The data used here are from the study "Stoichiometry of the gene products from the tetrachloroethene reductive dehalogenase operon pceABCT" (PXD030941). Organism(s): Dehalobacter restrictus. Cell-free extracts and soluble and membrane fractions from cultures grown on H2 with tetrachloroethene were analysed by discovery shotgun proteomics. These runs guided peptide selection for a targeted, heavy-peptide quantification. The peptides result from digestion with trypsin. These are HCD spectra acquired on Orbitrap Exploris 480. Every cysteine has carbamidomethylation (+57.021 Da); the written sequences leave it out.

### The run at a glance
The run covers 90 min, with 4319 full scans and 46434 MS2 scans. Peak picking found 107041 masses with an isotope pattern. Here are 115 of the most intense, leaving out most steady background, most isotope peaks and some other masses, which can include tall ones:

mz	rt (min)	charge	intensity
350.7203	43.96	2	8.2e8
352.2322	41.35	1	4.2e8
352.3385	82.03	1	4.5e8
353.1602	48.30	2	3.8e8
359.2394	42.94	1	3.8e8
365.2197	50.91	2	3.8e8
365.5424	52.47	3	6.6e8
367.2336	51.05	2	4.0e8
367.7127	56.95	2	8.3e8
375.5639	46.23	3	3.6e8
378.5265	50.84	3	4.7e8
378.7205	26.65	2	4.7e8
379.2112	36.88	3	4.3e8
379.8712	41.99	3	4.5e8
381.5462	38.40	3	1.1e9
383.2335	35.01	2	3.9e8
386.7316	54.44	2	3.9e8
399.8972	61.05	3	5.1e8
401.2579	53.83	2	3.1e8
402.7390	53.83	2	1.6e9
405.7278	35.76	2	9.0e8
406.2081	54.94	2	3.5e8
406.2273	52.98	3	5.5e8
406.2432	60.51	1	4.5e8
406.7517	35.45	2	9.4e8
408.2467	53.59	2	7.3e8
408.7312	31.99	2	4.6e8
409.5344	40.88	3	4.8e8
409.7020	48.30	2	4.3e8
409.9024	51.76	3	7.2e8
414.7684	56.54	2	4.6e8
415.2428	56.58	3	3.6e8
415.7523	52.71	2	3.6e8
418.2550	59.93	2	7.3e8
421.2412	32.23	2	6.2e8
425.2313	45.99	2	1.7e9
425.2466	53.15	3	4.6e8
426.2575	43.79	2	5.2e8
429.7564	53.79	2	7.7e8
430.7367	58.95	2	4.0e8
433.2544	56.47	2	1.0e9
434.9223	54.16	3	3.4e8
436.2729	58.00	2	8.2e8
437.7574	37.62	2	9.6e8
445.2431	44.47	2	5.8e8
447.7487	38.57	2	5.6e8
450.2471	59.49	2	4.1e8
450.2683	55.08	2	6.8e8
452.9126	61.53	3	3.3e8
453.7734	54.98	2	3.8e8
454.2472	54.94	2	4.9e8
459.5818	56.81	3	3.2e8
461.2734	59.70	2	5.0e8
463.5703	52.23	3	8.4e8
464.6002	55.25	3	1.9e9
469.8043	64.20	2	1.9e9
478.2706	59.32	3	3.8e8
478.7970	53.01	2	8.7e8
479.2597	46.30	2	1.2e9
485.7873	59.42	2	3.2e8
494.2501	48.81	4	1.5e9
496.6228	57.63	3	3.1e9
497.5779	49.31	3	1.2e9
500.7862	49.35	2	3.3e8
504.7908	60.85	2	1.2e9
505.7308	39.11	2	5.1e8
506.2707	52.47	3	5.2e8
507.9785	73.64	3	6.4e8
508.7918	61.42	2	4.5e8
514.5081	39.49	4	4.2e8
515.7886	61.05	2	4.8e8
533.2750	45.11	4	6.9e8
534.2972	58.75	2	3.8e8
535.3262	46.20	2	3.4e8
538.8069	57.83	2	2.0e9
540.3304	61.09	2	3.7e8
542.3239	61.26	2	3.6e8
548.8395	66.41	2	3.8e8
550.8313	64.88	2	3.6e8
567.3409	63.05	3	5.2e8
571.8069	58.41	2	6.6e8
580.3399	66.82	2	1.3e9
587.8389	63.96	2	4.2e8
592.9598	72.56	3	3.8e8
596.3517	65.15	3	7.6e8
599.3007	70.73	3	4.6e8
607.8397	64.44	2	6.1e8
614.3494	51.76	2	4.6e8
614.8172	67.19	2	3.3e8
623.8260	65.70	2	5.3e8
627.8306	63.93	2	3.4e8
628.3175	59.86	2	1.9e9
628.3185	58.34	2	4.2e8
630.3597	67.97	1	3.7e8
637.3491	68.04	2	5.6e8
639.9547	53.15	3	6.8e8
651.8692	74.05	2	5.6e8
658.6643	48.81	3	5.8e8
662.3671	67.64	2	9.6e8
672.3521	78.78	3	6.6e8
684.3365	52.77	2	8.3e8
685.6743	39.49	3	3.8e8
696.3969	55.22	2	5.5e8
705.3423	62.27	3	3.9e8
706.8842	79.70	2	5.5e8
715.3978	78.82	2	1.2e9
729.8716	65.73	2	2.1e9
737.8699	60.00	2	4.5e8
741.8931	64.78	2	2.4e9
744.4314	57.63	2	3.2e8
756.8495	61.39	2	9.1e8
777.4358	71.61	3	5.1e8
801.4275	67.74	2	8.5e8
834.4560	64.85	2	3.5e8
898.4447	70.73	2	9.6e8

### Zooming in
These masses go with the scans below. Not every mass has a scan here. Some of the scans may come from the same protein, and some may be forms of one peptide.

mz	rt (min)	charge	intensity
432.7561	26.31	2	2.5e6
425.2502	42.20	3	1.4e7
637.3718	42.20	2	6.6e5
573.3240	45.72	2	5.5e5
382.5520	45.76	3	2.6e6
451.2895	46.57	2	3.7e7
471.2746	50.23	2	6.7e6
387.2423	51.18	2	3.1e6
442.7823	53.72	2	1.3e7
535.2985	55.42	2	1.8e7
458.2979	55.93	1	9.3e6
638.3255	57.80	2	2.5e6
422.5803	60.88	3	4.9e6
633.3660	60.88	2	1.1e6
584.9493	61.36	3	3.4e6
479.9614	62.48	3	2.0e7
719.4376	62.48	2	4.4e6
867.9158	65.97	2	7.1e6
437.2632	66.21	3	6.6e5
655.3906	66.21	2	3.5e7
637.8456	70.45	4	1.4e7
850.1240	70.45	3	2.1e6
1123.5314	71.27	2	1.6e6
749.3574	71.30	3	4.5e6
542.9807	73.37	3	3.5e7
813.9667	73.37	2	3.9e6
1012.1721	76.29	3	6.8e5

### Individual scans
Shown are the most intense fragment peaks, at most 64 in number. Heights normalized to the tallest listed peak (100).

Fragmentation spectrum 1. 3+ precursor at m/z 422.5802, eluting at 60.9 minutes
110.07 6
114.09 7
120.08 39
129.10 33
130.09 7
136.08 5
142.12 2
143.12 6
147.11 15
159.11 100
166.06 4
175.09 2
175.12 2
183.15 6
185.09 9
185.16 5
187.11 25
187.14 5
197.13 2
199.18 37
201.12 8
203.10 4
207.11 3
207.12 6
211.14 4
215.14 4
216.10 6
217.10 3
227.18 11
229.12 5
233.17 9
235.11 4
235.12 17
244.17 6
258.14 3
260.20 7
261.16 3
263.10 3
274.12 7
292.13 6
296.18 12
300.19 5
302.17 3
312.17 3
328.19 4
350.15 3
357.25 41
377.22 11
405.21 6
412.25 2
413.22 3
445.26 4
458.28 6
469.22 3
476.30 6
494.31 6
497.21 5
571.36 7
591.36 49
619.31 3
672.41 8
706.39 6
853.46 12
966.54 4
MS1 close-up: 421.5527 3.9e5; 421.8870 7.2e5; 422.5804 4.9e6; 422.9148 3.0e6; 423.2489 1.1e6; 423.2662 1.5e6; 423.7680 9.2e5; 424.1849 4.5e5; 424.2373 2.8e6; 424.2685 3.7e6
Putative peptide: SVLLFDPHPLK
Reliability: confident
Source protein: Riboflavin biosynthesis protein (GQ588_05930, A0A857DHP4)
Peaks accounted for: immonium H = 110.07, immonium F = 120.08, y1-H2O = 129.10, y1-NH3 = 130.09, y1 = 147.11, a2 = 159.11, int(PL-CO) = 183.15, b2 = 187.11, int(LL-CO) = 199.18, int(PH-CO) = 207.12, int(PL) = 211.14, int(LL) = 227.18, int(LF-CO) = 233.17, int(FD-CO) = 235.11, int(PH) = 235.12, y2 = 260.20, int(LF) = 261.16, int(FD) = 263.10, y5++ = 296.18, b3 = 300.19, int(DPH) = 350.15, y3 = 357.25, int(PHPL) = 445.26, y4-H2O = 476.30, y4 = 494.31, int(FDPH) = 497.21, y5 = 591.36, y6 = 706.39, y7 = 853.46, y8 = 966.54

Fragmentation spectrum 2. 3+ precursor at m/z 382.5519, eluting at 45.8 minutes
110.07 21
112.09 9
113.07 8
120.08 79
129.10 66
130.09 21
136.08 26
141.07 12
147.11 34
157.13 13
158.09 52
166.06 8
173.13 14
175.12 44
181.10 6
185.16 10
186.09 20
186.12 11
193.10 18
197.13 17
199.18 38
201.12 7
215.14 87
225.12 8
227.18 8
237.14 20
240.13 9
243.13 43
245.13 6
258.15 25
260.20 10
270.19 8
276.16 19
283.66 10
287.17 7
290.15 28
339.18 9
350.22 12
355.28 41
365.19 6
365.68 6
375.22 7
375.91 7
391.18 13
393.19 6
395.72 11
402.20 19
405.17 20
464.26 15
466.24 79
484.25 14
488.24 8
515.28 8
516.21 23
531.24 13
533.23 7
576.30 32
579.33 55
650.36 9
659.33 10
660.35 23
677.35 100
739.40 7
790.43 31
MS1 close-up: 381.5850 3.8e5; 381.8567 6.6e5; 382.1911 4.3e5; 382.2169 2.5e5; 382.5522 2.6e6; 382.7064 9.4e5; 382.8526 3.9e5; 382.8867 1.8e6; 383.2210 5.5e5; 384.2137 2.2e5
Putative peptide: LELITGKDEK
Reliability: confident
Source protein: Riboflavin biosynthesis protein (GQ588_05930, A0A857DHP4)
Peaks accounted for: y1-H2O = 129.10, y1-NH3 = 130.09, y1 = 147.11, a2 = 215.14, b2-H2O = 225.12, b2 = 243.13, y2-H2O = 258.15, y2 = 276.16, int(TGK) = 287.17, y6++ = 339.18, y3 = 391.18, y7++ = 395.72, int(TGKD) = 402.20, y5 = 576.30, y6-H2O = 659.33, y6 = 677.35, y7 = 790.43

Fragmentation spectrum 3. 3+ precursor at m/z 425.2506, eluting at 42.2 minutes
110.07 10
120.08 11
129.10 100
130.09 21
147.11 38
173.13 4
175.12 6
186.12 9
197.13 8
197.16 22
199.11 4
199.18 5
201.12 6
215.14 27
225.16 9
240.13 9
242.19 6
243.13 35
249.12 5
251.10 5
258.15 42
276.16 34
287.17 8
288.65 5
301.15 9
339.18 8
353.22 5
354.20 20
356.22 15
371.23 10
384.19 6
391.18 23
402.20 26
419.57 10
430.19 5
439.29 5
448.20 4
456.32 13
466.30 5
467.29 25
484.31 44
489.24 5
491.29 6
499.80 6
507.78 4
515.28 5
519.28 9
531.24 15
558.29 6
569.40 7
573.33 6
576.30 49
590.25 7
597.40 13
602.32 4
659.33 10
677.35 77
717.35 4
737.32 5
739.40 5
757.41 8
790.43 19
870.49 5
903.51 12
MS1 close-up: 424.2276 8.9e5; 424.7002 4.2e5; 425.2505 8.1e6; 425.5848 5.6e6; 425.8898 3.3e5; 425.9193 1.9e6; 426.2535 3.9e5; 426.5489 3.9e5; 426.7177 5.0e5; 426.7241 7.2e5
Against scan 2, the neutral mass is about 128.10 Da heavier. Shared peaks include that scan's y1, y2, y3, y5, y6, y6++ and y7. Moved by the same mass: scan 2's b2 to 371.23 (b3 here).
Putative peptide: KLELITGKDEK
Reliability: confident
Source protein: Riboflavin biosynthesis protein (GQ588_05930, A0A857DHP4)
Peaks accounted for: y1-H2O = 129.10, y1-NH3 = 130.09, y1 = 147.11, int(GK) = 186.12, int(IT-H2O) = 197.13, int(IT) = 215.14, b2-NH3 = 225.16, b2 = 242.19, int(LE) = 243.13, y2-H2O = 258.15, y2 = 276.16, int(TGK) = 287.17, y5++ = 288.65, int(GKD) = 301.15, y6++ = 339.18, b3-H2O = 353.22, b3-NH3 = 354.20, int(LEL) = 356.22, b3 = 371.23, y3 = 391.18, int(TGKD) = 402.20, precursor-NH3+++ = 419.57, int(GKDE) = 430.19, a4 = 456.32, b4-H2O = 466.30, b4-NH3 = 467.29, b4 = 484.31, b9-NH3++ = 491.29, b9++ = 499.80, y9-H2O++ = 507.78, y4 = 519.28, y5-H2O = 558.29, a5 = 569.40, y10++ = 573.33, y5 = 576.30, b5 = 597.40, y6-H2O = 659.33, y6 = 677.35, y7 = 790.43, y8 = 903.51

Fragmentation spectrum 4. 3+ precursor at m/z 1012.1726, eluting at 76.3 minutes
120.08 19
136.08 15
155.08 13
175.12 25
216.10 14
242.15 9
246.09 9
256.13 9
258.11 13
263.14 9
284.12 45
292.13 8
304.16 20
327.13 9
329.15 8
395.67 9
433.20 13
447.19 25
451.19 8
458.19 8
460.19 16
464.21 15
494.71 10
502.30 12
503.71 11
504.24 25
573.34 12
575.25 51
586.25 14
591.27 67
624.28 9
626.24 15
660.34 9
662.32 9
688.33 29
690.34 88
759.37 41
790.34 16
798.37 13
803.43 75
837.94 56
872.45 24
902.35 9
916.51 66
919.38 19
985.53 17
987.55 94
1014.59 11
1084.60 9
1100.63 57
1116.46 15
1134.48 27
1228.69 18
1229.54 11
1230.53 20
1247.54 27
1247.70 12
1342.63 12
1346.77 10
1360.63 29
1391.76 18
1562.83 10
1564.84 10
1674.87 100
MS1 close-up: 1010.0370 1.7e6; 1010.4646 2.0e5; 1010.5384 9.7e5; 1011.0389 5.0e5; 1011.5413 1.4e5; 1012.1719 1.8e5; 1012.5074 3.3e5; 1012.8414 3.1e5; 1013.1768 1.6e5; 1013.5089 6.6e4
Putative peptide: QAEEQGFESQLIPGEYQLALLVSAEER
Reliability: confident
Source protein: Arginine--tRNA ligase (argS, A0A857DLB7)
Peaks accounted for: immonium F = 120.08, immonium Y = 136.08, int(PG) = 155.08, y1 = 175.12, int(SQ) = 216.10, int(QL) = 242.15, int(EQ) = 258.11, int(PGE) = 284.12, int(YQ) = 292.13, y2 = 304.16, b3 = 329.15, y3 = 433.20, int(PGEY) = 447.19, b4 = 458.19, y4 = 504.24, int(PGEYQ) = 575.25, b5 = 586.25, y5 = 591.27, b6-NH3 = 626.24, int(PGEYQL) = 688.33, y6 = 690.34, b7 = 790.34, y7 = 803.43, y15++ = 837.94, b8-NH3 = 902.35, y8 = 916.51, b8 = 919.38, y9 = 987.55, y10 = 1100.63, b10-H2O = 1116.46, b10 = 1134.48, y11 = 1228.69, b11-H2O = 1229.54, b11-NH3 = 1230.53, b12-H2O = 1342.63, b12 = 1360.63, y12 = 1391.76, y15 = 1674.87

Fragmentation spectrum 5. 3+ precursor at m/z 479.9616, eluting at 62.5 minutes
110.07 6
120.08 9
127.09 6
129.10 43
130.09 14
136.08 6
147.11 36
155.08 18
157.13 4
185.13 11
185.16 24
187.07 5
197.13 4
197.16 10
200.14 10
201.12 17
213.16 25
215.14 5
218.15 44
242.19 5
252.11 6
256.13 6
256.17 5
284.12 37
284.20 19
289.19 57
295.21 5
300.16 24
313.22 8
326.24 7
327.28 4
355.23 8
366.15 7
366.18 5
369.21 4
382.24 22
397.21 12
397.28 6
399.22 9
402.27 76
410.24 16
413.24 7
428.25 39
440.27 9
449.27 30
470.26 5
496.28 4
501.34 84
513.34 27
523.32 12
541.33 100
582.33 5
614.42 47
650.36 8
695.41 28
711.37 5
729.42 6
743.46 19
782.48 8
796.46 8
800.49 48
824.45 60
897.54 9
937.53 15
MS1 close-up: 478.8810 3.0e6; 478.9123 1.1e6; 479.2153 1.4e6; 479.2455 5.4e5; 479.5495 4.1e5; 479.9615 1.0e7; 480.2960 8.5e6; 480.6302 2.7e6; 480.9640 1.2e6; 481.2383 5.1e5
Putative peptide: KLADLPGEIVLAAK
Reliability: confident
Source protein: Arginine--tRNA ligase (argS, A0A857DLB7)
Peaks accounted for: int(PG-CO) = 127.09, y1-H2O = 129.10, y1-NH3 = 130.09, y1 = 147.11, int(PG) = 155.08, int(LA-CO) = 157.13, int(LA) = 185.13, int(IV-CO) = 185.16, int(AD) = 187.07, y2-H2O = 200.14, y2-NH3 = 201.12, int(IV) = 213.16, y2 = 218.15, b2 = 242.19, int(LAA) = 256.17, int(PGE) = 284.12, int(VLA) = 284.20, y3 = 289.19, b3-H2O = 295.21, int(LAD) = 300.16, b3 = 313.22, int(IVL) = 326.24, int(VLAA) = 355.23, int(ADLP) = 397.21, int(IVLA) = 397.28, int(GEIV) = 399.22, y4 = 402.27, b4-H2O = 410.24, int(LADL) = 413.24, b4 = 428.25, y9-H2O++ = 440.27, y9++ = 449.27, int(PGEIV) = 496.28, y5 = 501.34, a5 = 513.34, b5-H2O = 523.32, b5 = 541.33, y6 = 614.42, b7 = 695.41, y7 = 743.46, y8-H2O = 782.48, a8 = 796.46, y8 = 800.49, b8 = 824.45, y9 = 897.54, b9 = 937.53

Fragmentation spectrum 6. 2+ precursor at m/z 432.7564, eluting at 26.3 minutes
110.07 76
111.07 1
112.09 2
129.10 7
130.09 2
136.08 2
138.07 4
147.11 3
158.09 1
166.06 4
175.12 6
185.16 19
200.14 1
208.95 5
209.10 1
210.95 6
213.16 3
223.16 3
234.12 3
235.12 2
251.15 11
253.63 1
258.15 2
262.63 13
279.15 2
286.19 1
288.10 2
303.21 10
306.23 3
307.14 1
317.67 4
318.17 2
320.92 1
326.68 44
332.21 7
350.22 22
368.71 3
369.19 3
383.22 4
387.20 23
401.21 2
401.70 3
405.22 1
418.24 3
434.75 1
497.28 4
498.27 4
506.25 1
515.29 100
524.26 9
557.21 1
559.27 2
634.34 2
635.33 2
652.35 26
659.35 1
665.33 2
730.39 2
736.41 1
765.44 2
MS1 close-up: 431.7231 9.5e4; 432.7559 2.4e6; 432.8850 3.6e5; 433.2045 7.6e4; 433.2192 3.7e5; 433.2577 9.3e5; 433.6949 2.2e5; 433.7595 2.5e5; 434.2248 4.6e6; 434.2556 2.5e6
Putative peptide: VLHPDRK
Reliability: confident
Source protein: Riboflavin biosynthesis protein (GQ588_05930, A0A857DHP4)
Peaks accounted for: immonium H = 110.07, immonium R-NH3 = 112.09, y1-H2O = 129.10, y1-NH3 = 130.09, y1 = 147.11, a2 = 185.16, b2 = 213.16, int(LH-CO) = 223.16, int(HP) = 235.12, int(LH) = 251.15, y4++ = 258.15, y2-NH3 = 286.19, y2 = 303.21, y5-H2O++ = 317.67, y5-NH3++ = 318.17, y5++ = 326.68, b3-H2O = 332.21, b3 = 350.22, int(PDR) = 369.19, y6++ = 383.22, y3-NH3 = 401.21, y3 = 418.24, y4-H2O = 497.28, y4-NH3 = 498.27, int(HPDR) = 506.25, y4 = 515.29, y5-H2O = 634.34, y5-NH3 = 635.33, y5 = 652.35, y6 = 765.44

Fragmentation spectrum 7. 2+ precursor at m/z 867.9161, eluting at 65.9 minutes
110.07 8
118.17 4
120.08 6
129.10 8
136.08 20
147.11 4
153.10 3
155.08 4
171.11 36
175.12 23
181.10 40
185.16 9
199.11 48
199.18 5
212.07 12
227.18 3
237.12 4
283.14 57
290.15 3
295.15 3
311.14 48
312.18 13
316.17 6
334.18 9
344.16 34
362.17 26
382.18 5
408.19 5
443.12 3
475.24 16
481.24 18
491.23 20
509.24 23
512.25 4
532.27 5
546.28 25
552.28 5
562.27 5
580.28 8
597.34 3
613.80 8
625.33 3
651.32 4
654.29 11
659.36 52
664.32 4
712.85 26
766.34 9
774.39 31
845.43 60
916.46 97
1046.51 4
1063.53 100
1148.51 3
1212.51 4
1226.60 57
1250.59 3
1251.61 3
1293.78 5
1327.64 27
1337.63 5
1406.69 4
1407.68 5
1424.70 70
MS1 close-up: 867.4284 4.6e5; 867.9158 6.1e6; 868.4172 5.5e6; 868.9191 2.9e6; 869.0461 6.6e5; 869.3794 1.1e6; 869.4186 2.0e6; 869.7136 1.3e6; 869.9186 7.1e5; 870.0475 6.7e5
Putative peptide: GN(-17.03)GVPTYFAADIAYHR
Reliability: leaning
Source protein: Arginine--tRNA ligase (argS, A0A857DLB7), if the peptide is right
Peaks accounted for: immonium H = 110.07, immonium F = 120.08, immonium Y = 136.08, int(PT-CO) = 171.11, y1 = 175.12, int(PT-H2O) = 181.10, int(PT) = 199.11, b3 = 212.07, a4 = 283.14, int(FAA) = 290.15, y2-NH3 = 295.15, b4 = 311.14, y2 = 312.18, int(PTY-H2O) = 344.16, int(PTY) = 362.17, int(YFA) = 382.18, b5 = 408.19, y3 = 475.24, a6 = 481.24, b6-H2O = 491.23, b6 = 509.24, y9++ = 532.27, y4 = 546.28, int(PTYFA) = 580.28, y10++ = 613.80, int(PTYFAA) = 651.32, b7-H2O = 654.29, y5 = 659.36, y11++ = 664.32, y12++ = 712.85, y6 = 774.39, y7 = 845.43, y8 = 916.46, y9-NH3 = 1046.51, y9 = 1063.53, y10 = 1226.60, y11 = 1327.64, y12-H2O = 1406.69, y12-NH3 = 1407.68, y12 = 1424.70

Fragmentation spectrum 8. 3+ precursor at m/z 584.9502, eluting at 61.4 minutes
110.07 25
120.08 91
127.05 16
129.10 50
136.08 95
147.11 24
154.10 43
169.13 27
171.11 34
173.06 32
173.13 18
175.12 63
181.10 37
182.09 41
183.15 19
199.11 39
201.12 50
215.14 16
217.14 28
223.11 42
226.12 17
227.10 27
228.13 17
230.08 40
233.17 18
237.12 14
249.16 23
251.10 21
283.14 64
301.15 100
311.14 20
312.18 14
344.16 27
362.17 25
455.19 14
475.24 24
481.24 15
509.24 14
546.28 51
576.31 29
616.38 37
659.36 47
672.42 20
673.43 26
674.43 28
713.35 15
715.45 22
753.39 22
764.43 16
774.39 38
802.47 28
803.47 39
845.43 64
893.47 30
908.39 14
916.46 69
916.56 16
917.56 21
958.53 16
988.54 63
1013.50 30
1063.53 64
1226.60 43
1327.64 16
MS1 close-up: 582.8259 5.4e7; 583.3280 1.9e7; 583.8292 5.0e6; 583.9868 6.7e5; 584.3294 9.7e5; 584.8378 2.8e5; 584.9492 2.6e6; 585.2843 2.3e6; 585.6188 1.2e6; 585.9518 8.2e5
Putative peptide: GN(+0.98)GVPTYFAADIAYHR
Reliability: confident
Source protein: Arginine--tRNA ligase (argS, A0A857DLB7)
Peaks accounted for: immonium H = 110.07, immonium F = 120.08, immonium Y = 136.08, b2 = 173.06, y1 = 175.12, b3 = 230.08, b4-H2O = 311.14, y2 = 312.18, int(PTY-H2O) = 344.16, int(PTY) = 362.17, y3 = 475.24, b6-H2O = 509.24, y4 = 546.28, y5 = 659.36, y6 = 774.39, y7 = 845.43, y8 = 916.46, y9 = 1063.53, y10 = 1226.60, y11 = 1327.64

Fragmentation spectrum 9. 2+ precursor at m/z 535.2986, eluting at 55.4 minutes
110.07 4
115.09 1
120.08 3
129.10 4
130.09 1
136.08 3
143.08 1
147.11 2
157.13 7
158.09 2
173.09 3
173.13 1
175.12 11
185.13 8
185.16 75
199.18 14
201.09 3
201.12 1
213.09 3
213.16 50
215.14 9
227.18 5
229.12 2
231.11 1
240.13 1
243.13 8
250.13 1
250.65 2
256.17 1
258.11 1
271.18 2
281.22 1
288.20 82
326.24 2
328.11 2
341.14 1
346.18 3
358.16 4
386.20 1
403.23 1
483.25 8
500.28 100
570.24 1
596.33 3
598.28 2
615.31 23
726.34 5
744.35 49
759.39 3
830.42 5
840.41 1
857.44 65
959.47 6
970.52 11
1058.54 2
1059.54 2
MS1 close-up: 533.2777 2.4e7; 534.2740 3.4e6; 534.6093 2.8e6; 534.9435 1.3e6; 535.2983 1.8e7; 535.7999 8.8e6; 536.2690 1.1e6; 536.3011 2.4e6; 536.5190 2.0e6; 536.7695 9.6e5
Putative peptide: VLIEDPDLR
Reliability: confident
Source protein: Arginine--tRNA ligase (argS, A0A857DLB7)
Peaks accounted for: y1-NH3 = 158.09, y1 = 175.12, a2 = 185.16, int(LI-CO) = 199.18, int(DL-CO) = 201.12, int(DP) = 213.09, b2 = 213.16, int(IE-CO) = 215.14, int(LI) = 227.18, int(DL) = 229.12, int(IE) = 243.13, y4++ = 250.65, y2-NH3 = 271.18, y2 = 288.20, b3 = 326.24, int(DPD) = 328.11, int(IED) = 358.16, y3-NH3 = 386.20, y3 = 403.23, y4 = 500.28, y5-NH3 = 598.28, y5 = 615.31, y6-H2O = 726.34, y6 = 744.35, y7-NH3 = 840.41, y7 = 857.44, y8 = 970.52
Probably mixed in: IAAEGTVEAYIHGGGR/3 at m/z 534.27, with b2 = 185.13, b3 = 256.17, y4 = 346.18, y6 = 596.33, y7 = 759.39, y8 = 830.42, y9 = 959.47, y10 = 1058.54

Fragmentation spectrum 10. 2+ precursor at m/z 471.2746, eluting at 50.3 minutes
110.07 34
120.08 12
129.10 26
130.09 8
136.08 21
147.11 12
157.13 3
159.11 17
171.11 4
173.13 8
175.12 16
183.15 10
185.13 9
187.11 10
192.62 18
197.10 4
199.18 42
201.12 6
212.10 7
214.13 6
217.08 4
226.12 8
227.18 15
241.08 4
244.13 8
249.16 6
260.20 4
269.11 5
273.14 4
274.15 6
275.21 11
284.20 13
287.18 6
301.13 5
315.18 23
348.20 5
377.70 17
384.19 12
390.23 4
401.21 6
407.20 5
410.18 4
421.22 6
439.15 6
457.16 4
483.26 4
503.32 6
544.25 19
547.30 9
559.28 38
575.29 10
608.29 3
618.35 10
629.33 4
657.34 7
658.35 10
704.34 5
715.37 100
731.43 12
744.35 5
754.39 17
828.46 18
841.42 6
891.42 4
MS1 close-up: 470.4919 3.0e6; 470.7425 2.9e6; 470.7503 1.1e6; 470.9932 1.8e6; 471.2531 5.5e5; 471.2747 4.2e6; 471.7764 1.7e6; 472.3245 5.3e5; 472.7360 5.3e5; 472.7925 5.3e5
Putative peptide: ILGVSAPER
Reliability: confident
Source protein: Arginine--tRNA ligase (argS, A0A857DLB7)
Peaks accounted for: y1 = 175.12, a2 = 199.18, int(GVS-H2O) = 226.12, b2 = 227.18, int(GVS) = 244.13, b3 = 284.20, y3-NH3 = 384.19, y3 = 401.21, y5 = 559.28, y6 = 658.35, y7 = 715.37, y8 = 828.46
Probably mixed in: GRTPYEEDTVIDLDKK/4 at m/z 470.49, with y1 = 147.11, b2 = 214.13, y2 = 275.21, b3 = 315.18, y3 = 390.23, y4 = 503.32, b5 = 575.29, y5 = 618.35, b6 = 704.34, y6 = 731.43

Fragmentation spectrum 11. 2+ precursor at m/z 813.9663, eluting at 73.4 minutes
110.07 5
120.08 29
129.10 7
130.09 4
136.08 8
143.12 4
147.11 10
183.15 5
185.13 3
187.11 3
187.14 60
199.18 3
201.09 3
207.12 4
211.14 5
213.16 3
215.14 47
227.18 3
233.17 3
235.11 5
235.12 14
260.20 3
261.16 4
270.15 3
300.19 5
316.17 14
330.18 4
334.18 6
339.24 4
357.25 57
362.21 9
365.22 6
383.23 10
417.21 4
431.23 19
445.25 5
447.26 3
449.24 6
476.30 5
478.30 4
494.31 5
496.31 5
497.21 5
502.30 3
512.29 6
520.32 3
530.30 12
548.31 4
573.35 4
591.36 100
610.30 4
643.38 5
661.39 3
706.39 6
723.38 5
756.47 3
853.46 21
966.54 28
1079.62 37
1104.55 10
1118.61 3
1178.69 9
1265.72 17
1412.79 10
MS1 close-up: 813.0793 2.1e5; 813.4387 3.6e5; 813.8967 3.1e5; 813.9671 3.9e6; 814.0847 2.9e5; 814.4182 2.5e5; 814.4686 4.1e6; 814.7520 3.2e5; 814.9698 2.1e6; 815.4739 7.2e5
Compared with scan 1, this peptide measures about 361.20 Da heavier. Shared peaks include scan 1's y1, y2, y3, y4, y5, y6, y7 and y8. Moved by the same mass: that scan's b2 to 548.31 (b5 here), b3 to 661.39 (b6 here).
Putative peptide: TLFSVLLFDPHPLK
Reliability: confident
Source protein: Riboflavin biosynthesis protein (GQ588_05930, A0A857DHP4)
Peaks accounted for: immonium H = 110.07, immonium F = 120.08, y1-H2O = 129.10, y1-NH3 = 130.09, y1 = 147.11, int(PL-CO) = 183.15, int(SV) = 187.11, a2 = 187.14, int(LL-CO) = 199.18, int(PH-CO) = 207.12, int(PL) = 211.14, int(VL) = 213.16, b2 = 215.14, int(LL) = 227.18, int(LF-CO) = 233.17, int(FS) = 235.11, int(PH) = 235.12, y2 = 260.20, int(LF) = 261.16, int(SVL) = 300.19, int(FSV-H2O) = 316.17, int(FSV) = 334.18, y3-H2O = 339.24, y3 = 357.25, b3 = 362.21, b4-H2O = 431.23, int(PHPL) = 445.25, int(LFSV) = 447.26, b4 = 449.24, y4-H2O = 476.30, y4 = 494.31, int(FDPH) = 497.21, a5 = 520.32, b5-H2O = 530.30, b5 = 548.31, y5 = 591.36, b6-H2O = 643.38, b6 = 661.39, y6 = 706.39, b7-H2O = 756.47, y7 = 853.46, y8 = 966.54, y9 = 1079.62, y10 = 1178.69, y11 = 1265.72, y12 = 1412.79

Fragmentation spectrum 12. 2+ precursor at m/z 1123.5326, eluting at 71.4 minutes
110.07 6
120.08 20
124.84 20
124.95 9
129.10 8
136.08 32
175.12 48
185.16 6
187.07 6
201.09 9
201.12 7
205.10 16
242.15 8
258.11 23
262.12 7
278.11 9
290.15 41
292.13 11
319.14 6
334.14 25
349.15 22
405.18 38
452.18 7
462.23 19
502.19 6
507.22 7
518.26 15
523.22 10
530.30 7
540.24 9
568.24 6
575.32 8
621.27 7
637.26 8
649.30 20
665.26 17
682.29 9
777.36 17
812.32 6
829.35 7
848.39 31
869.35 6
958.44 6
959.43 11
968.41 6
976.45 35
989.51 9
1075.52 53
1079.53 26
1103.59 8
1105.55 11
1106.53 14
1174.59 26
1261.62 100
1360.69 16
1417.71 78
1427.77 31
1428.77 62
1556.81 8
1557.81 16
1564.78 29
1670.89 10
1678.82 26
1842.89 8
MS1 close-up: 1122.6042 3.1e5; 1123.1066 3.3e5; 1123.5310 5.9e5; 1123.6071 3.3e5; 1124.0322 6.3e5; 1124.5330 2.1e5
Putative peptide: FGEAYNFGVSVVQAQMLDDR
Reliability: confident
Source protein: Riboflavin biosynthesis protein (GQ588_05930, A0A857DHP4)
Peaks accounted for: immonium F = 120.08, immonium Y = 136.08, y1 = 175.12, int(GE) = 187.07, int(EA) = 201.09, b2 = 205.10, int(GEA) = 258.11, int(NF) = 262.12, int(YN) = 278.11, y2 = 290.15, int(NFG) = 319.14, b3 = 334.14, int(AYN) = 349.15, b4 = 405.18, y4 = 518.26, a5 = 540.24, b5 = 568.24, y5 = 649.30, b6-NH3 = 665.26, b6 = 682.29, y6 = 777.36, b7-NH3 = 812.32, b7 = 829.35, y7 = 848.39, b8-NH3 = 869.35, y8-H2O = 958.44, y8-NH3 = 959.43, b9-NH3 = 968.41, y8 = 976.45, y9 = 1075.52, y10 = 1174.59, y11 = 1261.62, y12 = 1360.69, y13 = 1417.71, y14 = 1564.78, y15 = 1678.82

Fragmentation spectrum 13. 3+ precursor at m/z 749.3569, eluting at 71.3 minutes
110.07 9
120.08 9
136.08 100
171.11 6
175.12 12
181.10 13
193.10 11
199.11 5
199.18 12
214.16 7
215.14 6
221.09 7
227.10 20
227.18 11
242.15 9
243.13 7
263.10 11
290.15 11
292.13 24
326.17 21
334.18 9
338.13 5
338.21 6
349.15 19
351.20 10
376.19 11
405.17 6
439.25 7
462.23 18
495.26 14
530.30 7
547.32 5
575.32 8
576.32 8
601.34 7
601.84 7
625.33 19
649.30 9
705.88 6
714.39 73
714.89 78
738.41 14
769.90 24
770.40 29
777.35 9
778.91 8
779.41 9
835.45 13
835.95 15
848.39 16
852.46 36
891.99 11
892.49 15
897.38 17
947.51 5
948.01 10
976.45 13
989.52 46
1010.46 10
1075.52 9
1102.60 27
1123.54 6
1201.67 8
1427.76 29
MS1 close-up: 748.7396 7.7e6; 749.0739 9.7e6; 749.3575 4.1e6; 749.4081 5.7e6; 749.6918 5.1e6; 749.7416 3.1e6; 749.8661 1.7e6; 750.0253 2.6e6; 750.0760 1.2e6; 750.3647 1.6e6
The same neutral mass as scan 12, in a different charge state and at about the same time. The peaks in common include scan 12's b4, y1, y2, y5, y6, y7, y8 and y9.
Putative peptide: FGEAYNFGVSVVQAQMLDDR
Reliability: fairly confident
Source protein: Riboflavin biosynthesis protein (GQ588_05930, A0A857DHP4)
Peaks accounted for: immonium F = 120.08, immonium Y = 136.08, y1 = 175.12, y2 = 290.15, b4 = 405.17, y5 = 649.30, y6 = 777.35, y7 = 848.39, y8 = 976.45, y9 = 1075.52
Probably mixed in: LGYQLLEPEVLHNISYLSR/3 at m/z 748.74, with b2 = 171.11, b3 = 334.18, b4 = 462.23, b5 = 575.32, y5 = 625.33, y6 = 738.41, y7 = 852.46, y8 = 989.52, y9 = 1102.60, y10 = 1201.67, y12 = 1427.76

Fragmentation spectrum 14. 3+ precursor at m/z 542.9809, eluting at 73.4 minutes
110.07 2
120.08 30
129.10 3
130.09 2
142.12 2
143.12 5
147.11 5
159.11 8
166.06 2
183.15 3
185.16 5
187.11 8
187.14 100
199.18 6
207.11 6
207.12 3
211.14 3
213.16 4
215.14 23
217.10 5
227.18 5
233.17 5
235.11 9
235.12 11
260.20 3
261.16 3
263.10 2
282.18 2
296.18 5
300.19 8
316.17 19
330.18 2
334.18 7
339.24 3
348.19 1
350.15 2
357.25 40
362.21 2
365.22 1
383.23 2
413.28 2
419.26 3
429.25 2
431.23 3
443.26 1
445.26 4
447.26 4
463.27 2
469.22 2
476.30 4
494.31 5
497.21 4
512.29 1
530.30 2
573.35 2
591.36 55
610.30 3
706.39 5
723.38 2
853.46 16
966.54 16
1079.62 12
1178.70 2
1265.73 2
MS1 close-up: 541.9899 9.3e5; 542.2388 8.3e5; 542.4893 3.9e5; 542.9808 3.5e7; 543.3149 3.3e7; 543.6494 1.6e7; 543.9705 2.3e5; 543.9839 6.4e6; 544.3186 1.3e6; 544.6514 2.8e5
The same neutral mass as scan 11, in a different charge state and at about the same time. Shared peaks include scan 11's y4, y5, y6, y7, y8, y9, y10 and y11.
Putative peptide: TLFSVLLFDPHPLK
Reliability: confident
Source protein: Riboflavin biosynthesis protein (GQ588_05930, A0A857DHP4)
Peaks accounted for: immonium H = 110.07, immonium F = 120.08, y1-H2O = 129.10, y1-NH3 = 130.09, y1 = 147.11, int(SV-CO) = 159.11, int(PL-CO) = 183.15, int(VL-CO) = 185.16, int(SV) = 187.11, a2 = 187.14, int(LL-CO) = 199.18, int(FS-CO) = 207.11, int(PH-CO) = 207.12, int(PL) = 211.14, int(VL) = 213.16, b2 = 215.14, int(FS-H2O) = 217.10, int(LL) = 227.18, int(LF-CO) = 233.17, int(FS) = 235.11, int(PH) = 235.12, y2 = 260.20, int(LF) = 261.16, int(FD) = 263.10, int(SVL-H2O) = 282.18, y5++ = 296.18, int(SVL) = 300.19, int(FSV-H2O) = 316.17, int(LFS-H2O) = 330.18, int(FSV) = 334.18, y3-H2O = 339.24, int(LFS) = 348.19, int(DPH) = 350.15, y3 = 357.25, b3 = 362.21, int(SVLL) = 413.28, b4-H2O = 431.23, int(PHPL) = 445.26, int(LFSV) = 447.26, y4-H2O = 476.30, y4 = 494.31, int(FDPH) = 497.21, b5-H2O = 530.30, y5 = 591.36, y6 = 706.39, y7 = 853.46, y8 = 966.54, y9 = 1079.62, y10 = 1178.70, y11 = 1265.73

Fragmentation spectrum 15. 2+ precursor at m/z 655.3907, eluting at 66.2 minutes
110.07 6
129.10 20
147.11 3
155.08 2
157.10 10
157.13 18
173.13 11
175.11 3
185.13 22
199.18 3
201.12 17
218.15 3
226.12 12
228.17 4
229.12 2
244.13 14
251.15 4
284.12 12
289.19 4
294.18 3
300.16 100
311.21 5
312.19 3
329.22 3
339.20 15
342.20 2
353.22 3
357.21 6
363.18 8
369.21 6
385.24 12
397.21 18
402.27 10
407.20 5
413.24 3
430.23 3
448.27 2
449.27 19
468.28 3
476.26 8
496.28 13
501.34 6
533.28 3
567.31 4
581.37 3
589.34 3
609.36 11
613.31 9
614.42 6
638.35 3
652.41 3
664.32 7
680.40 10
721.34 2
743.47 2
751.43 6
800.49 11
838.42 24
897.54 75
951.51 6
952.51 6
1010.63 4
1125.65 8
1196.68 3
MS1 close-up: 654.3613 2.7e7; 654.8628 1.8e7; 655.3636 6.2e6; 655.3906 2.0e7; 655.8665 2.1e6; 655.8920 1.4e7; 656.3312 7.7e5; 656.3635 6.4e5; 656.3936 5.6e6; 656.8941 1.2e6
Against scan 5, the neutral mass is about 128.10 Da lighter. The peaks in common include scan 5's y3, y4, y5, y6, y7, y8, y9 and y9++. Moved by the same mass: that scan's b3 to 185.13 (b2 here), b4 to 300.16 (b3 here), b5 to 413.24 (b4 here), b7 to 567.31 (b6 here).
Putative peptide: LADLPGEIVLAAK
Reliability: confident
Source protein: Arginine--tRNA ligase (argS, A0A857DLB7)
Peaks accounted for: y1-H2O = 129.10, y1 = 147.11, int(PG) = 155.08, a2 = 157.13, b2 = 185.13, y2-NH3 = 201.12, y2 = 218.15, int(DL) = 229.12, int(PGE) = 284.12, y3 = 289.19, b3 = 300.16, int(EIV) = 342.20, y4-NH3 = 385.24, int(ADLP) = 397.21, y4 = 402.27, b4 = 413.24, y9++ = 449.27, int(PGEIV) = 496.28, y5 = 501.34, b6 = 567.31, int(PGEIVL) = 609.36, y6 = 614.42, y7 = 743.47, y8 = 800.49, y9 = 897.54, y10 = 1010.63, y11 = 1125.65, y12 = 1196.68

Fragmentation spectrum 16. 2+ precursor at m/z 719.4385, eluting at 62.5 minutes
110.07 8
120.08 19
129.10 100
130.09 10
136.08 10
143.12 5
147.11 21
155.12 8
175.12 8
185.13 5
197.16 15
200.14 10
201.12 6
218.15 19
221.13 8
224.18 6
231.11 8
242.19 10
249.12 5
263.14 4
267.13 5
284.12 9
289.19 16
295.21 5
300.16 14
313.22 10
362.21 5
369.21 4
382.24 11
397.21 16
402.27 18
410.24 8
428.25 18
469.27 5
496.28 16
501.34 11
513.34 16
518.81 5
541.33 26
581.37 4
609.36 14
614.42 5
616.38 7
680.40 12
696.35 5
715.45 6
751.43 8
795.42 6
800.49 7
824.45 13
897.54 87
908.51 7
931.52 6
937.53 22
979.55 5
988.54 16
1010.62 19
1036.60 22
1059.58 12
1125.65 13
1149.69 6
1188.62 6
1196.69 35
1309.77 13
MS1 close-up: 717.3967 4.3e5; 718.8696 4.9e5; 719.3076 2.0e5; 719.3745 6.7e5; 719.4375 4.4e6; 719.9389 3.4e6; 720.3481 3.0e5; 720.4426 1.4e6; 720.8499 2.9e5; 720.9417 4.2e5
Same neutral mass as scan 5, in a different charge state and at about the same time. The peaks in common include scan 5's y1, y2, y3, y4, y5, y6, y8 and y9.
Putative peptide: KLADLPGEIVLAAK
Reliability: confident
Source protein: Arginine--tRNA ligase (argS, A0A857DLB7)
Peaks accounted for: y1-H2O = 129.10, y1-NH3 = 130.09, y1 = 147.11, int(LA) = 185.13, y2-H2O = 200.14, y2-NH3 = 201.12, y2 = 218.15, b2-H2O = 224.18, b2 = 242.19, int(PGE) = 284.12, y3 = 289.19, b3-H2O = 295.21, int(LAD) = 300.16, b3 = 313.22, int(ADLP) = 397.21, y4 = 402.27, b4-H2O = 410.24, b4 = 428.25, b9++ = 469.27, int(PGEIV) = 496.28, y5 = 501.34, a5 = 513.34, b10++ = 518.81, b5 = 541.33, int(PGEIVL) = 609.36, y6 = 614.42, y8 = 800.49, b8 = 824.45, y9 = 897.54, b9 = 937.53, y10 = 1010.62, b10 = 1036.60, y11 = 1125.65, b11 = 1149.69, y12 = 1196.69, y13 = 1309.77

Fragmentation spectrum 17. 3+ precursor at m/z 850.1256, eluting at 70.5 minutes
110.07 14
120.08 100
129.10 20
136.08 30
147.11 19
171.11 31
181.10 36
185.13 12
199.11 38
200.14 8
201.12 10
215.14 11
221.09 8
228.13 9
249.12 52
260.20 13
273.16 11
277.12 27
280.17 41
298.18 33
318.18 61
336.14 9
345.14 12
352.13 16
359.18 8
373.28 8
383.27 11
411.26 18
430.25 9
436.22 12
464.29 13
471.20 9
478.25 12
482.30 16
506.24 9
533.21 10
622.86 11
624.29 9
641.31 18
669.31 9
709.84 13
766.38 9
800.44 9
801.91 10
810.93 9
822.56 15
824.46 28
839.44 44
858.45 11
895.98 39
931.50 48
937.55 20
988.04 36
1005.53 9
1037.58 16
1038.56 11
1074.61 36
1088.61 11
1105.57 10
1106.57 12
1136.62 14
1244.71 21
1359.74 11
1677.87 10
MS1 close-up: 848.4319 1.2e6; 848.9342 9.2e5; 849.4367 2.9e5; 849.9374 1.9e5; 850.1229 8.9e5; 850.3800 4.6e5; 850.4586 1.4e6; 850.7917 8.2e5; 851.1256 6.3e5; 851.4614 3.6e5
Putative peptide: FEPTVLALGNFDGIHLGHQELLK
Reliability: confident
Source protein: Riboflavin biosynthesis protein (GQ588_05930, A0A857DHP4)
Peaks accounted for: immonium H = 110.07, immonium F = 120.08, y1-H2O = 129.10, y1 = 147.11, int(LG) = 171.11, int(PT-H2O) = 181.10, int(LA) = 185.13, int(PT) = 199.11, int(TV) = 201.12, a2 = 249.12, y2 = 260.20, b2 = 277.12, int(PTV-H2O) = 280.17, int(PTV) = 298.18, y3 = 373.28, int(PTVL) = 411.26, int(PTVLA) = 482.30, y11++ = 622.86, y14++ = 810.93, y7 = 824.46, y15++ = 839.44, y16++ = 895.98, y17++ = 931.50, y8 = 937.55, y18++ = 988.04, y19++ = 1037.58, y9 = 1074.61, y21++ = 1136.62, y11 = 1244.71, y12 = 1359.74, y15 = 1677.87

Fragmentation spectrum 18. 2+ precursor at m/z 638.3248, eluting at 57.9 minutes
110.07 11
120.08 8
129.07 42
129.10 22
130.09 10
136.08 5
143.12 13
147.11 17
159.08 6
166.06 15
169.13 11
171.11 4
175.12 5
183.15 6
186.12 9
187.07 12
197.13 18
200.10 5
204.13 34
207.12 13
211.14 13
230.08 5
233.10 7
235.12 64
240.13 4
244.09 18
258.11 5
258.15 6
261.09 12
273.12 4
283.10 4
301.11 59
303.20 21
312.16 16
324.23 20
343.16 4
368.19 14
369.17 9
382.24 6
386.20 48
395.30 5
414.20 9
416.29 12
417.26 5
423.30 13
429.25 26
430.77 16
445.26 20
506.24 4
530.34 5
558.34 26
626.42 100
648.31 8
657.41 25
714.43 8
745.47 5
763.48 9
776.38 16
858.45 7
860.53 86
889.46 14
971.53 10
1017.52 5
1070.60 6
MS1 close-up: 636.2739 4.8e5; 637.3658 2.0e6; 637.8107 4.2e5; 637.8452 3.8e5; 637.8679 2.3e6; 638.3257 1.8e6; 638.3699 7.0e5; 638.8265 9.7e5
Putative peptide: MEVCTLIPGQK
Reliability: leaning
Source protein: Riboflavin biosynthesis protein (GQ588_05930, A0A857DHP4), if the peptide is right
Peaks accounted for: y1-H2O = 129.10, y1-NH3 = 130.09, y1 = 147.11, a2 = 233.10, y2-NH3 = 258.15, b2 = 261.09, y4 = 429.25

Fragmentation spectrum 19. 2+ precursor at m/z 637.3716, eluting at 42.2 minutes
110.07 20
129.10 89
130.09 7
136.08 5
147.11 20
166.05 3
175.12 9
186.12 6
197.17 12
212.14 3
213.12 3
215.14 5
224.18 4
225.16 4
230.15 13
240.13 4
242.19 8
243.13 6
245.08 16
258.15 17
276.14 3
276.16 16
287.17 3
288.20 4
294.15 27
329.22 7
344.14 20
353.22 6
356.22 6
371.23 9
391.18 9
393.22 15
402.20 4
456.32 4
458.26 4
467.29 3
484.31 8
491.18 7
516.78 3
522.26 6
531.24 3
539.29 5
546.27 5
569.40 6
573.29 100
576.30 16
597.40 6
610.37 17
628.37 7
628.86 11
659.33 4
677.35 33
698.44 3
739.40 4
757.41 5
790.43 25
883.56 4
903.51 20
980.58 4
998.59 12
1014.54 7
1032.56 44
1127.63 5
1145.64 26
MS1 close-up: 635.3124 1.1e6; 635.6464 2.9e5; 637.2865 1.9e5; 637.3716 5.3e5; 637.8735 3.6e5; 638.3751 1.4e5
Same neutral mass as scan 3, at another charge and at about the same time. Shared peaks include that scan's b5, y1, y2, y3, y5, y6, y7 and y8.
Putative peptide: KLELITGKDEK
Reliability: confident
Source protein: Riboflavin biosynthesis protein (GQ588_05930, A0A857DHP4)
Peaks accounted for: y1-H2O = 129.10, y1-NH3 = 130.09, y1 = 147.11, int(GK) = 186.12, int(IT) = 215.14, b2-H2O = 224.18, b2-NH3 = 225.16, b2 = 242.19, int(LE) = 243.13, int(DE) = 245.08, y2-H2O = 258.15, y2 = 276.16, int(TGK) = 287.17, b3-H2O = 353.22, int(LEL) = 356.22, b3 = 371.23, y3 = 391.18, int(TGKD) = 402.20, a4 = 456.32, b4-NH3 = 467.29, b4 = 484.31, y9++ = 516.78, a5 = 569.40, y5 = 576.30, b5 = 597.40, precursor-H2O++ = 628.37, precursor-NH3++ = 628.86, y6-H2O = 659.33, y6 = 677.35, b6 = 698.44, y7 = 790.43, b8 = 883.56, y8 = 903.51, b9-H2O = 980.58, b9 = 998.59, y9-H2O = 1014.54, y9 = 1032.56, b10 = 1127.63, y10 = 1145.64

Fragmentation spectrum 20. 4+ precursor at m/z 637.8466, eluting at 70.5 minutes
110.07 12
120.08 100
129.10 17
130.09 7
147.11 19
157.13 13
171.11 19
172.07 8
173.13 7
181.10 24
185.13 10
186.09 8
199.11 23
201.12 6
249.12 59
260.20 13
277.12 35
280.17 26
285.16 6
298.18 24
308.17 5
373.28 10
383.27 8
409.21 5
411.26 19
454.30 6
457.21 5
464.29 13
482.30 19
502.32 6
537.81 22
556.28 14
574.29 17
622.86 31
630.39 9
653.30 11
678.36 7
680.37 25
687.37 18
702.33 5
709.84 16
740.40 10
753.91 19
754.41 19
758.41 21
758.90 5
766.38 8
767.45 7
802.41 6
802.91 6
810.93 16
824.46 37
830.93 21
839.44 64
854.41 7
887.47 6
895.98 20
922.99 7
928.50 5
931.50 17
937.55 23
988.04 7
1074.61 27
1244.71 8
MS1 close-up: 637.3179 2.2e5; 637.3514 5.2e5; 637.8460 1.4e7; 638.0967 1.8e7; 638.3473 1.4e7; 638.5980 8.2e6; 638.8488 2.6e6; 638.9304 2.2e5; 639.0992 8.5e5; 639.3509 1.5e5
The same neutral mass as scan 17, at another charge and at about the same time. Shared peaks include that scan's y9, y11, y11++, y14++, y15++, y16++, y17++ and y18++.
Putative peptide: FEPTVLALGNFDGIHLGHQELLK
Reliability: confident
Source protein: Riboflavin biosynthesis protein (GQ588_05930, A0A857DHP4)
Peaks accounted for: immonium H = 110.07, immonium F = 120.08, y1-H2O = 129.10, y1-NH3 = 130.09, y1 = 147.11, int(LA-CO) = 157.13, int(LG) = 171.11, int(GN) = 172.07, int(TV-CO) = 173.13, int(PT-H2O) = 181.10, int(LA) = 185.13, int(PT) = 199.11, int(TV) = 201.12, a2 = 249.12, y2 = 260.20, b2 = 277.12, int(PTV-H2O) = 280.17, int(LGN) = 285.16, int(PTV) = 298.18, int(GIH) = 308.17, y3 = 373.28, int(PTVL) = 411.26, b4-H2O = 457.21, int(PTVLA) = 482.30, y4 = 502.32, y9++ = 537.81, b5-H2O = 556.28, b5 = 574.29, y11++ = 622.86, y5 = 630.39, y12++ = 680.37, b6 = 687.37, b7-H2O = 740.40, y13++ = 753.91, y13++ isotope = 754.41, b7 = 758.41, y14-NH3++ = 802.41, y14-NH3++ isotope = 802.91, y14++ = 810.93, y7 = 824.46, y15-NH3++ = 830.93, y15++ = 839.44, y16-NH3++ = 887.47, y16++ = 895.98, y17-NH3++ = 922.99, b9 = 928.50, y17++ = 931.50, y8 = 937.55, y18++ = 988.04, y9 = 1074.61, y11 = 1244.71

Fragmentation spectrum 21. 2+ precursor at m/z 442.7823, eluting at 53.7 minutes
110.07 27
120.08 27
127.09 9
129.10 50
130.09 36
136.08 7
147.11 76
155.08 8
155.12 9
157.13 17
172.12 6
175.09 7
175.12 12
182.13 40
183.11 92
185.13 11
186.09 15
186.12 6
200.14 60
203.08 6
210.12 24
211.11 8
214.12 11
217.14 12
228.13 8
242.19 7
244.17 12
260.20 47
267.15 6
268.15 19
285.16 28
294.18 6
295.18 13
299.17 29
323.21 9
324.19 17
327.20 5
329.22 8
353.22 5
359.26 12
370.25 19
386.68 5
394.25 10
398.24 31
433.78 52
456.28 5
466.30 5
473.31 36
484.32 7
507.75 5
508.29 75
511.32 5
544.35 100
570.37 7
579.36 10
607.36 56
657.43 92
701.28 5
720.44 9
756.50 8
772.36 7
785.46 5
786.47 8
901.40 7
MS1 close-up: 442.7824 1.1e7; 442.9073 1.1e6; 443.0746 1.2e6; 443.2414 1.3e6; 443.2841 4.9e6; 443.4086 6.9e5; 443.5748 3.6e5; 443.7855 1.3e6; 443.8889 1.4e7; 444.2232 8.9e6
Putative peptide: QVLANVLK
Reliability: confident
Source protein: Arginine--tRNA ligase (argS, A0A857DLB7)
Peaks accounted for: y1-H2O = 129.10, y1-NH3 = 130.09, y1 = 147.11, int(LA-CO) = 157.13, int(LA) = 185.13, int(AN) = 186.09, int(NV-CO) = 186.12, a2 = 200.14, b2-H2O = 210.12, b2-NH3 = 211.11, int(NV) = 214.12, b2 = 228.13, y2-H2O = 242.19, y2 = 260.20, int(ANV) = 285.16, int(LAN) = 299.17, b3-H2O = 323.21, b3-NH3 = 324.19, int(NVL) = 327.20, y6++ = 329.22, y3 = 359.26, b4-H2O = 394.25, int(VLAN) = 398.24, precursor-H2O++ = 433.78, y4-NH3 = 456.28, y4 = 473.31, b5-H2O = 508.29, y5 = 544.35, b6-H2O = 607.36, y6 = 657.43, b7-H2O = 720.44, y7 = 756.50

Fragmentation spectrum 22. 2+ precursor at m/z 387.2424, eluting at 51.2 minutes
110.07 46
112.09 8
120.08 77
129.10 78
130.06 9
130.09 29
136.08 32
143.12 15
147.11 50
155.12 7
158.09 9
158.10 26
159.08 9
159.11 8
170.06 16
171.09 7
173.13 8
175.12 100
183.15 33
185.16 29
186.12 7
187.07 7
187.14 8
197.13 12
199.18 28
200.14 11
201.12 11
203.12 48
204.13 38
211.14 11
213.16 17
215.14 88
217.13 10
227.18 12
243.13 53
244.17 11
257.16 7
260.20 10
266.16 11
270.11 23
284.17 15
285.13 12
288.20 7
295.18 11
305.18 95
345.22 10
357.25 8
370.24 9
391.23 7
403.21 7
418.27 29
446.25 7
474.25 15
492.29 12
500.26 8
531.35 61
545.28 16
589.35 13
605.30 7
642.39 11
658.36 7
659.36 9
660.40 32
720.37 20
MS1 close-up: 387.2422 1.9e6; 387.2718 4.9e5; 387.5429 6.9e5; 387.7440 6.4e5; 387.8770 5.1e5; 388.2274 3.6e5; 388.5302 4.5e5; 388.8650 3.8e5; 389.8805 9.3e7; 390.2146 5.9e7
Against scan 2, this peptide measures about 372.16 Da lighter. The peaks in common include scan 2's b2 and y1. Shifted by that mass: that scan's y5 to 204.13 (y2 here), y6 to 305.18 (y3 here), y7 to 418.27 (y4 here).
Putative peptide: LELITGK
Reliability: leaning
Also possible: IELLTGK - doubtful; LEILTGK - doubtful
Source protein: Riboflavin biosynthesis protein (GQ588_05930, A0A857DHP4)
Fragments explained for the leading candidate: y1-H2O = 129.10, y1-NH3 = 130.09, y1 = 147.11, y2-H2O = 186.12, y4-NH3++ = 201.12, y2 = 204.13, a2 = 215.14, b2 = 243.13, y3 = 305.18, y4 = 418.27, y5 = 531.35, y6-H2O = 642.39, y6 = 660.40

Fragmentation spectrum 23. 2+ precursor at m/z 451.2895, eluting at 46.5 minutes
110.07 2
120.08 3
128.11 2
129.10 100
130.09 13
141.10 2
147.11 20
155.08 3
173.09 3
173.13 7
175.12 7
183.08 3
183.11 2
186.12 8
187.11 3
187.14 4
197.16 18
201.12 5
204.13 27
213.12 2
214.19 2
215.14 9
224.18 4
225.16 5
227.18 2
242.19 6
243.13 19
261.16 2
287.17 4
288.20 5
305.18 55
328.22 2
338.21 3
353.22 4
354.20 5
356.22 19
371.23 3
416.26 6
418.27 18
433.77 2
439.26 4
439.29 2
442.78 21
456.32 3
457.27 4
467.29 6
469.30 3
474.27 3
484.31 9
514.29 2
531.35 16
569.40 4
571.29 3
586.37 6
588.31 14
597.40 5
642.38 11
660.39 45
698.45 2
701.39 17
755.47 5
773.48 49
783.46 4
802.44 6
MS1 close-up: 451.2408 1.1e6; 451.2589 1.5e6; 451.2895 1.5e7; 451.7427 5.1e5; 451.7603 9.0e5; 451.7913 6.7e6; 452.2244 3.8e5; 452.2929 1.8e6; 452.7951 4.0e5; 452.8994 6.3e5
Relative to scan 19, this peptide measures about 372.16 Da lighter. Shared peaks include that scan's b2, b3, b4, b5, b6 and y1. Shifted by that mass: that scan's b10 to 755.47 (b7 here), y5 to 204.13 (y2 here), y6 to 305.18 (y3 here), y7 to 418.27 (y4 here), y8 to 531.35 (y5 here).
Putative peptide: KLELITGK
Reliability: fairly confident
Also possible: KIELLTGK - doubtful
Source protein: Riboflavin biosynthesis protein (GQ588_05930, A0A857DHP4)
Fragments explained for the leading candidate: y1-H2O = 129.10, y1-NH3 = 130.09, y1 = 147.11, y2-H2O = 186.12, y2-NH3 = 187.11, int(IT-CO) = 187.14, y4-NH3++ = 201.12, y2 = 204.13, a2 = 214.19, int(IT) = 215.14, b2-H2O = 224.18, b2-NH3 = 225.16, int(LI) = 227.18, b2 = 242.19, int(LE) = 243.13, y3-H2O = 287.17, y3 = 305.18, int(LIT) = 328.22, int(LEL-H2O) = 338.21, b3-H2O = 353.22, b3-NH3 = 354.20, int(LEL) = 356.22, b3 = 371.23, y4 = 418.27, precursor-NH3++ = 442.78, a4 = 456.32, int(ELIT) = 457.27, b4-NH3 = 467.29, int(LELI) = 469.30, b4 = 484.31, y5 = 531.35, a5 = 569.40, b5 = 597.40, y6-H2O = 642.38, y6 = 660.39, b6 = 698.45, b7 = 755.47, y7 = 773.48

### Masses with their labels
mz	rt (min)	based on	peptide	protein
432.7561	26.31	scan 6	VLHPDRK	Riboflavin biosynthesis protein (A0A857DHP4)
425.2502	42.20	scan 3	KLELITGKDEK	Riboflavin biosynthesis protein (A0A857DHP4)
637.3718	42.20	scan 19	KLELITGKDEK	Riboflavin biosynthesis protein (A0A857DHP4)
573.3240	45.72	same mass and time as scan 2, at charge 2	LELITGKDEK	Riboflavin biosynthesis protein (A0A857DHP4)
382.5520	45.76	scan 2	LELITGKDEK	Riboflavin biosynthesis protein (A0A857DHP4)
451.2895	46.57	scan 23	KLELITGK	Riboflavin biosynthesis protein (A0A857DHP4)
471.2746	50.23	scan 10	ILGVSAPER	argS
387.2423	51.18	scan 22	LELITGK (I or L uncertain)	Riboflavin biosynthesis protein (A0A857DHP4)
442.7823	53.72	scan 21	QVLANVLK	argS
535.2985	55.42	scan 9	VLIEDPDLR	argS
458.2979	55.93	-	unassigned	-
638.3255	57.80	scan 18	MEVCTLIPGQK (uncertain)	Riboflavin biosynthesis protein (A0A857DHP4), if the peptide is right
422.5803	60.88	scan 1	SVLLFDPHPLK	Riboflavin biosynthesis protein (A0A857DHP4)
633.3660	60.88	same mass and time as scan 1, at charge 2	SVLLFDPHPLK	Riboflavin biosynthesis protein (A0A857DHP4)
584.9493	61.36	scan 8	GN(+0.98)GVPTYFAADIAYHR	argS
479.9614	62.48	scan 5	KLADLPGEIVLAAK	argS
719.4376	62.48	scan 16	KLADLPGEIVLAAK	argS
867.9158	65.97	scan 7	GN(-17.03)GVPTYFAADIAYHR (uncertain)	argS, if the peptide is right
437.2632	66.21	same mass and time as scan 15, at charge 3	LADLPGEIVLAAK	argS
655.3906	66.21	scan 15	LADLPGEIVLAAK	argS
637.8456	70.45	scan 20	FEPTVLALGNFDGIHLGHQELLK	Riboflavin biosynthesis protein (A0A857DHP4)
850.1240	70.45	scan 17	FEPTVLALGNFDGIHLGHQELLK	Riboflavin biosynthesis protein (A0A857DHP4)
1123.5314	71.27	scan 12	FGEAYNFGVSVVQAQMLDDR	Riboflavin biosynthesis protein (A0A857DHP4)
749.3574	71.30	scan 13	FGEAYNFGVSVVQAQMLDDR	Riboflavin biosynthesis protein (A0A857DHP4)
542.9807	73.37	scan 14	TLFSVLLFDPHPLK	Riboflavin biosynthesis protein (A0A857DHP4)
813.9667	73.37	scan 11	TLFSVLLFDPHPLK	Riboflavin biosynthesis protein (A0A857DHP4)
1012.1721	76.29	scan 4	QAEEQGFESQLIPGEYQLALLVSAEER	argS

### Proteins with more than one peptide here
- Scans 1, 2, 3, 6, 11, 12, 13, 14, 17, 19, 20, 22 and 23: 9 peptides of Riboflavin biosynthesis protein (GQ588_05930, A0A857DHP4). These scans cover residues 12-34, 45-75 and 139-158 of its 314 residues. Scan 18 may belong here too.
- Scans 4, 5, 8, 9, 10, 15, 16 and 21: 7 peptides of Arginine--tRNA ligase (argS, A0A857DLB7). These scans cover residues 313-328, 453-479, 484-497, 524-532 and 544-560 of its 561 residues. Scan 7 may belong here too.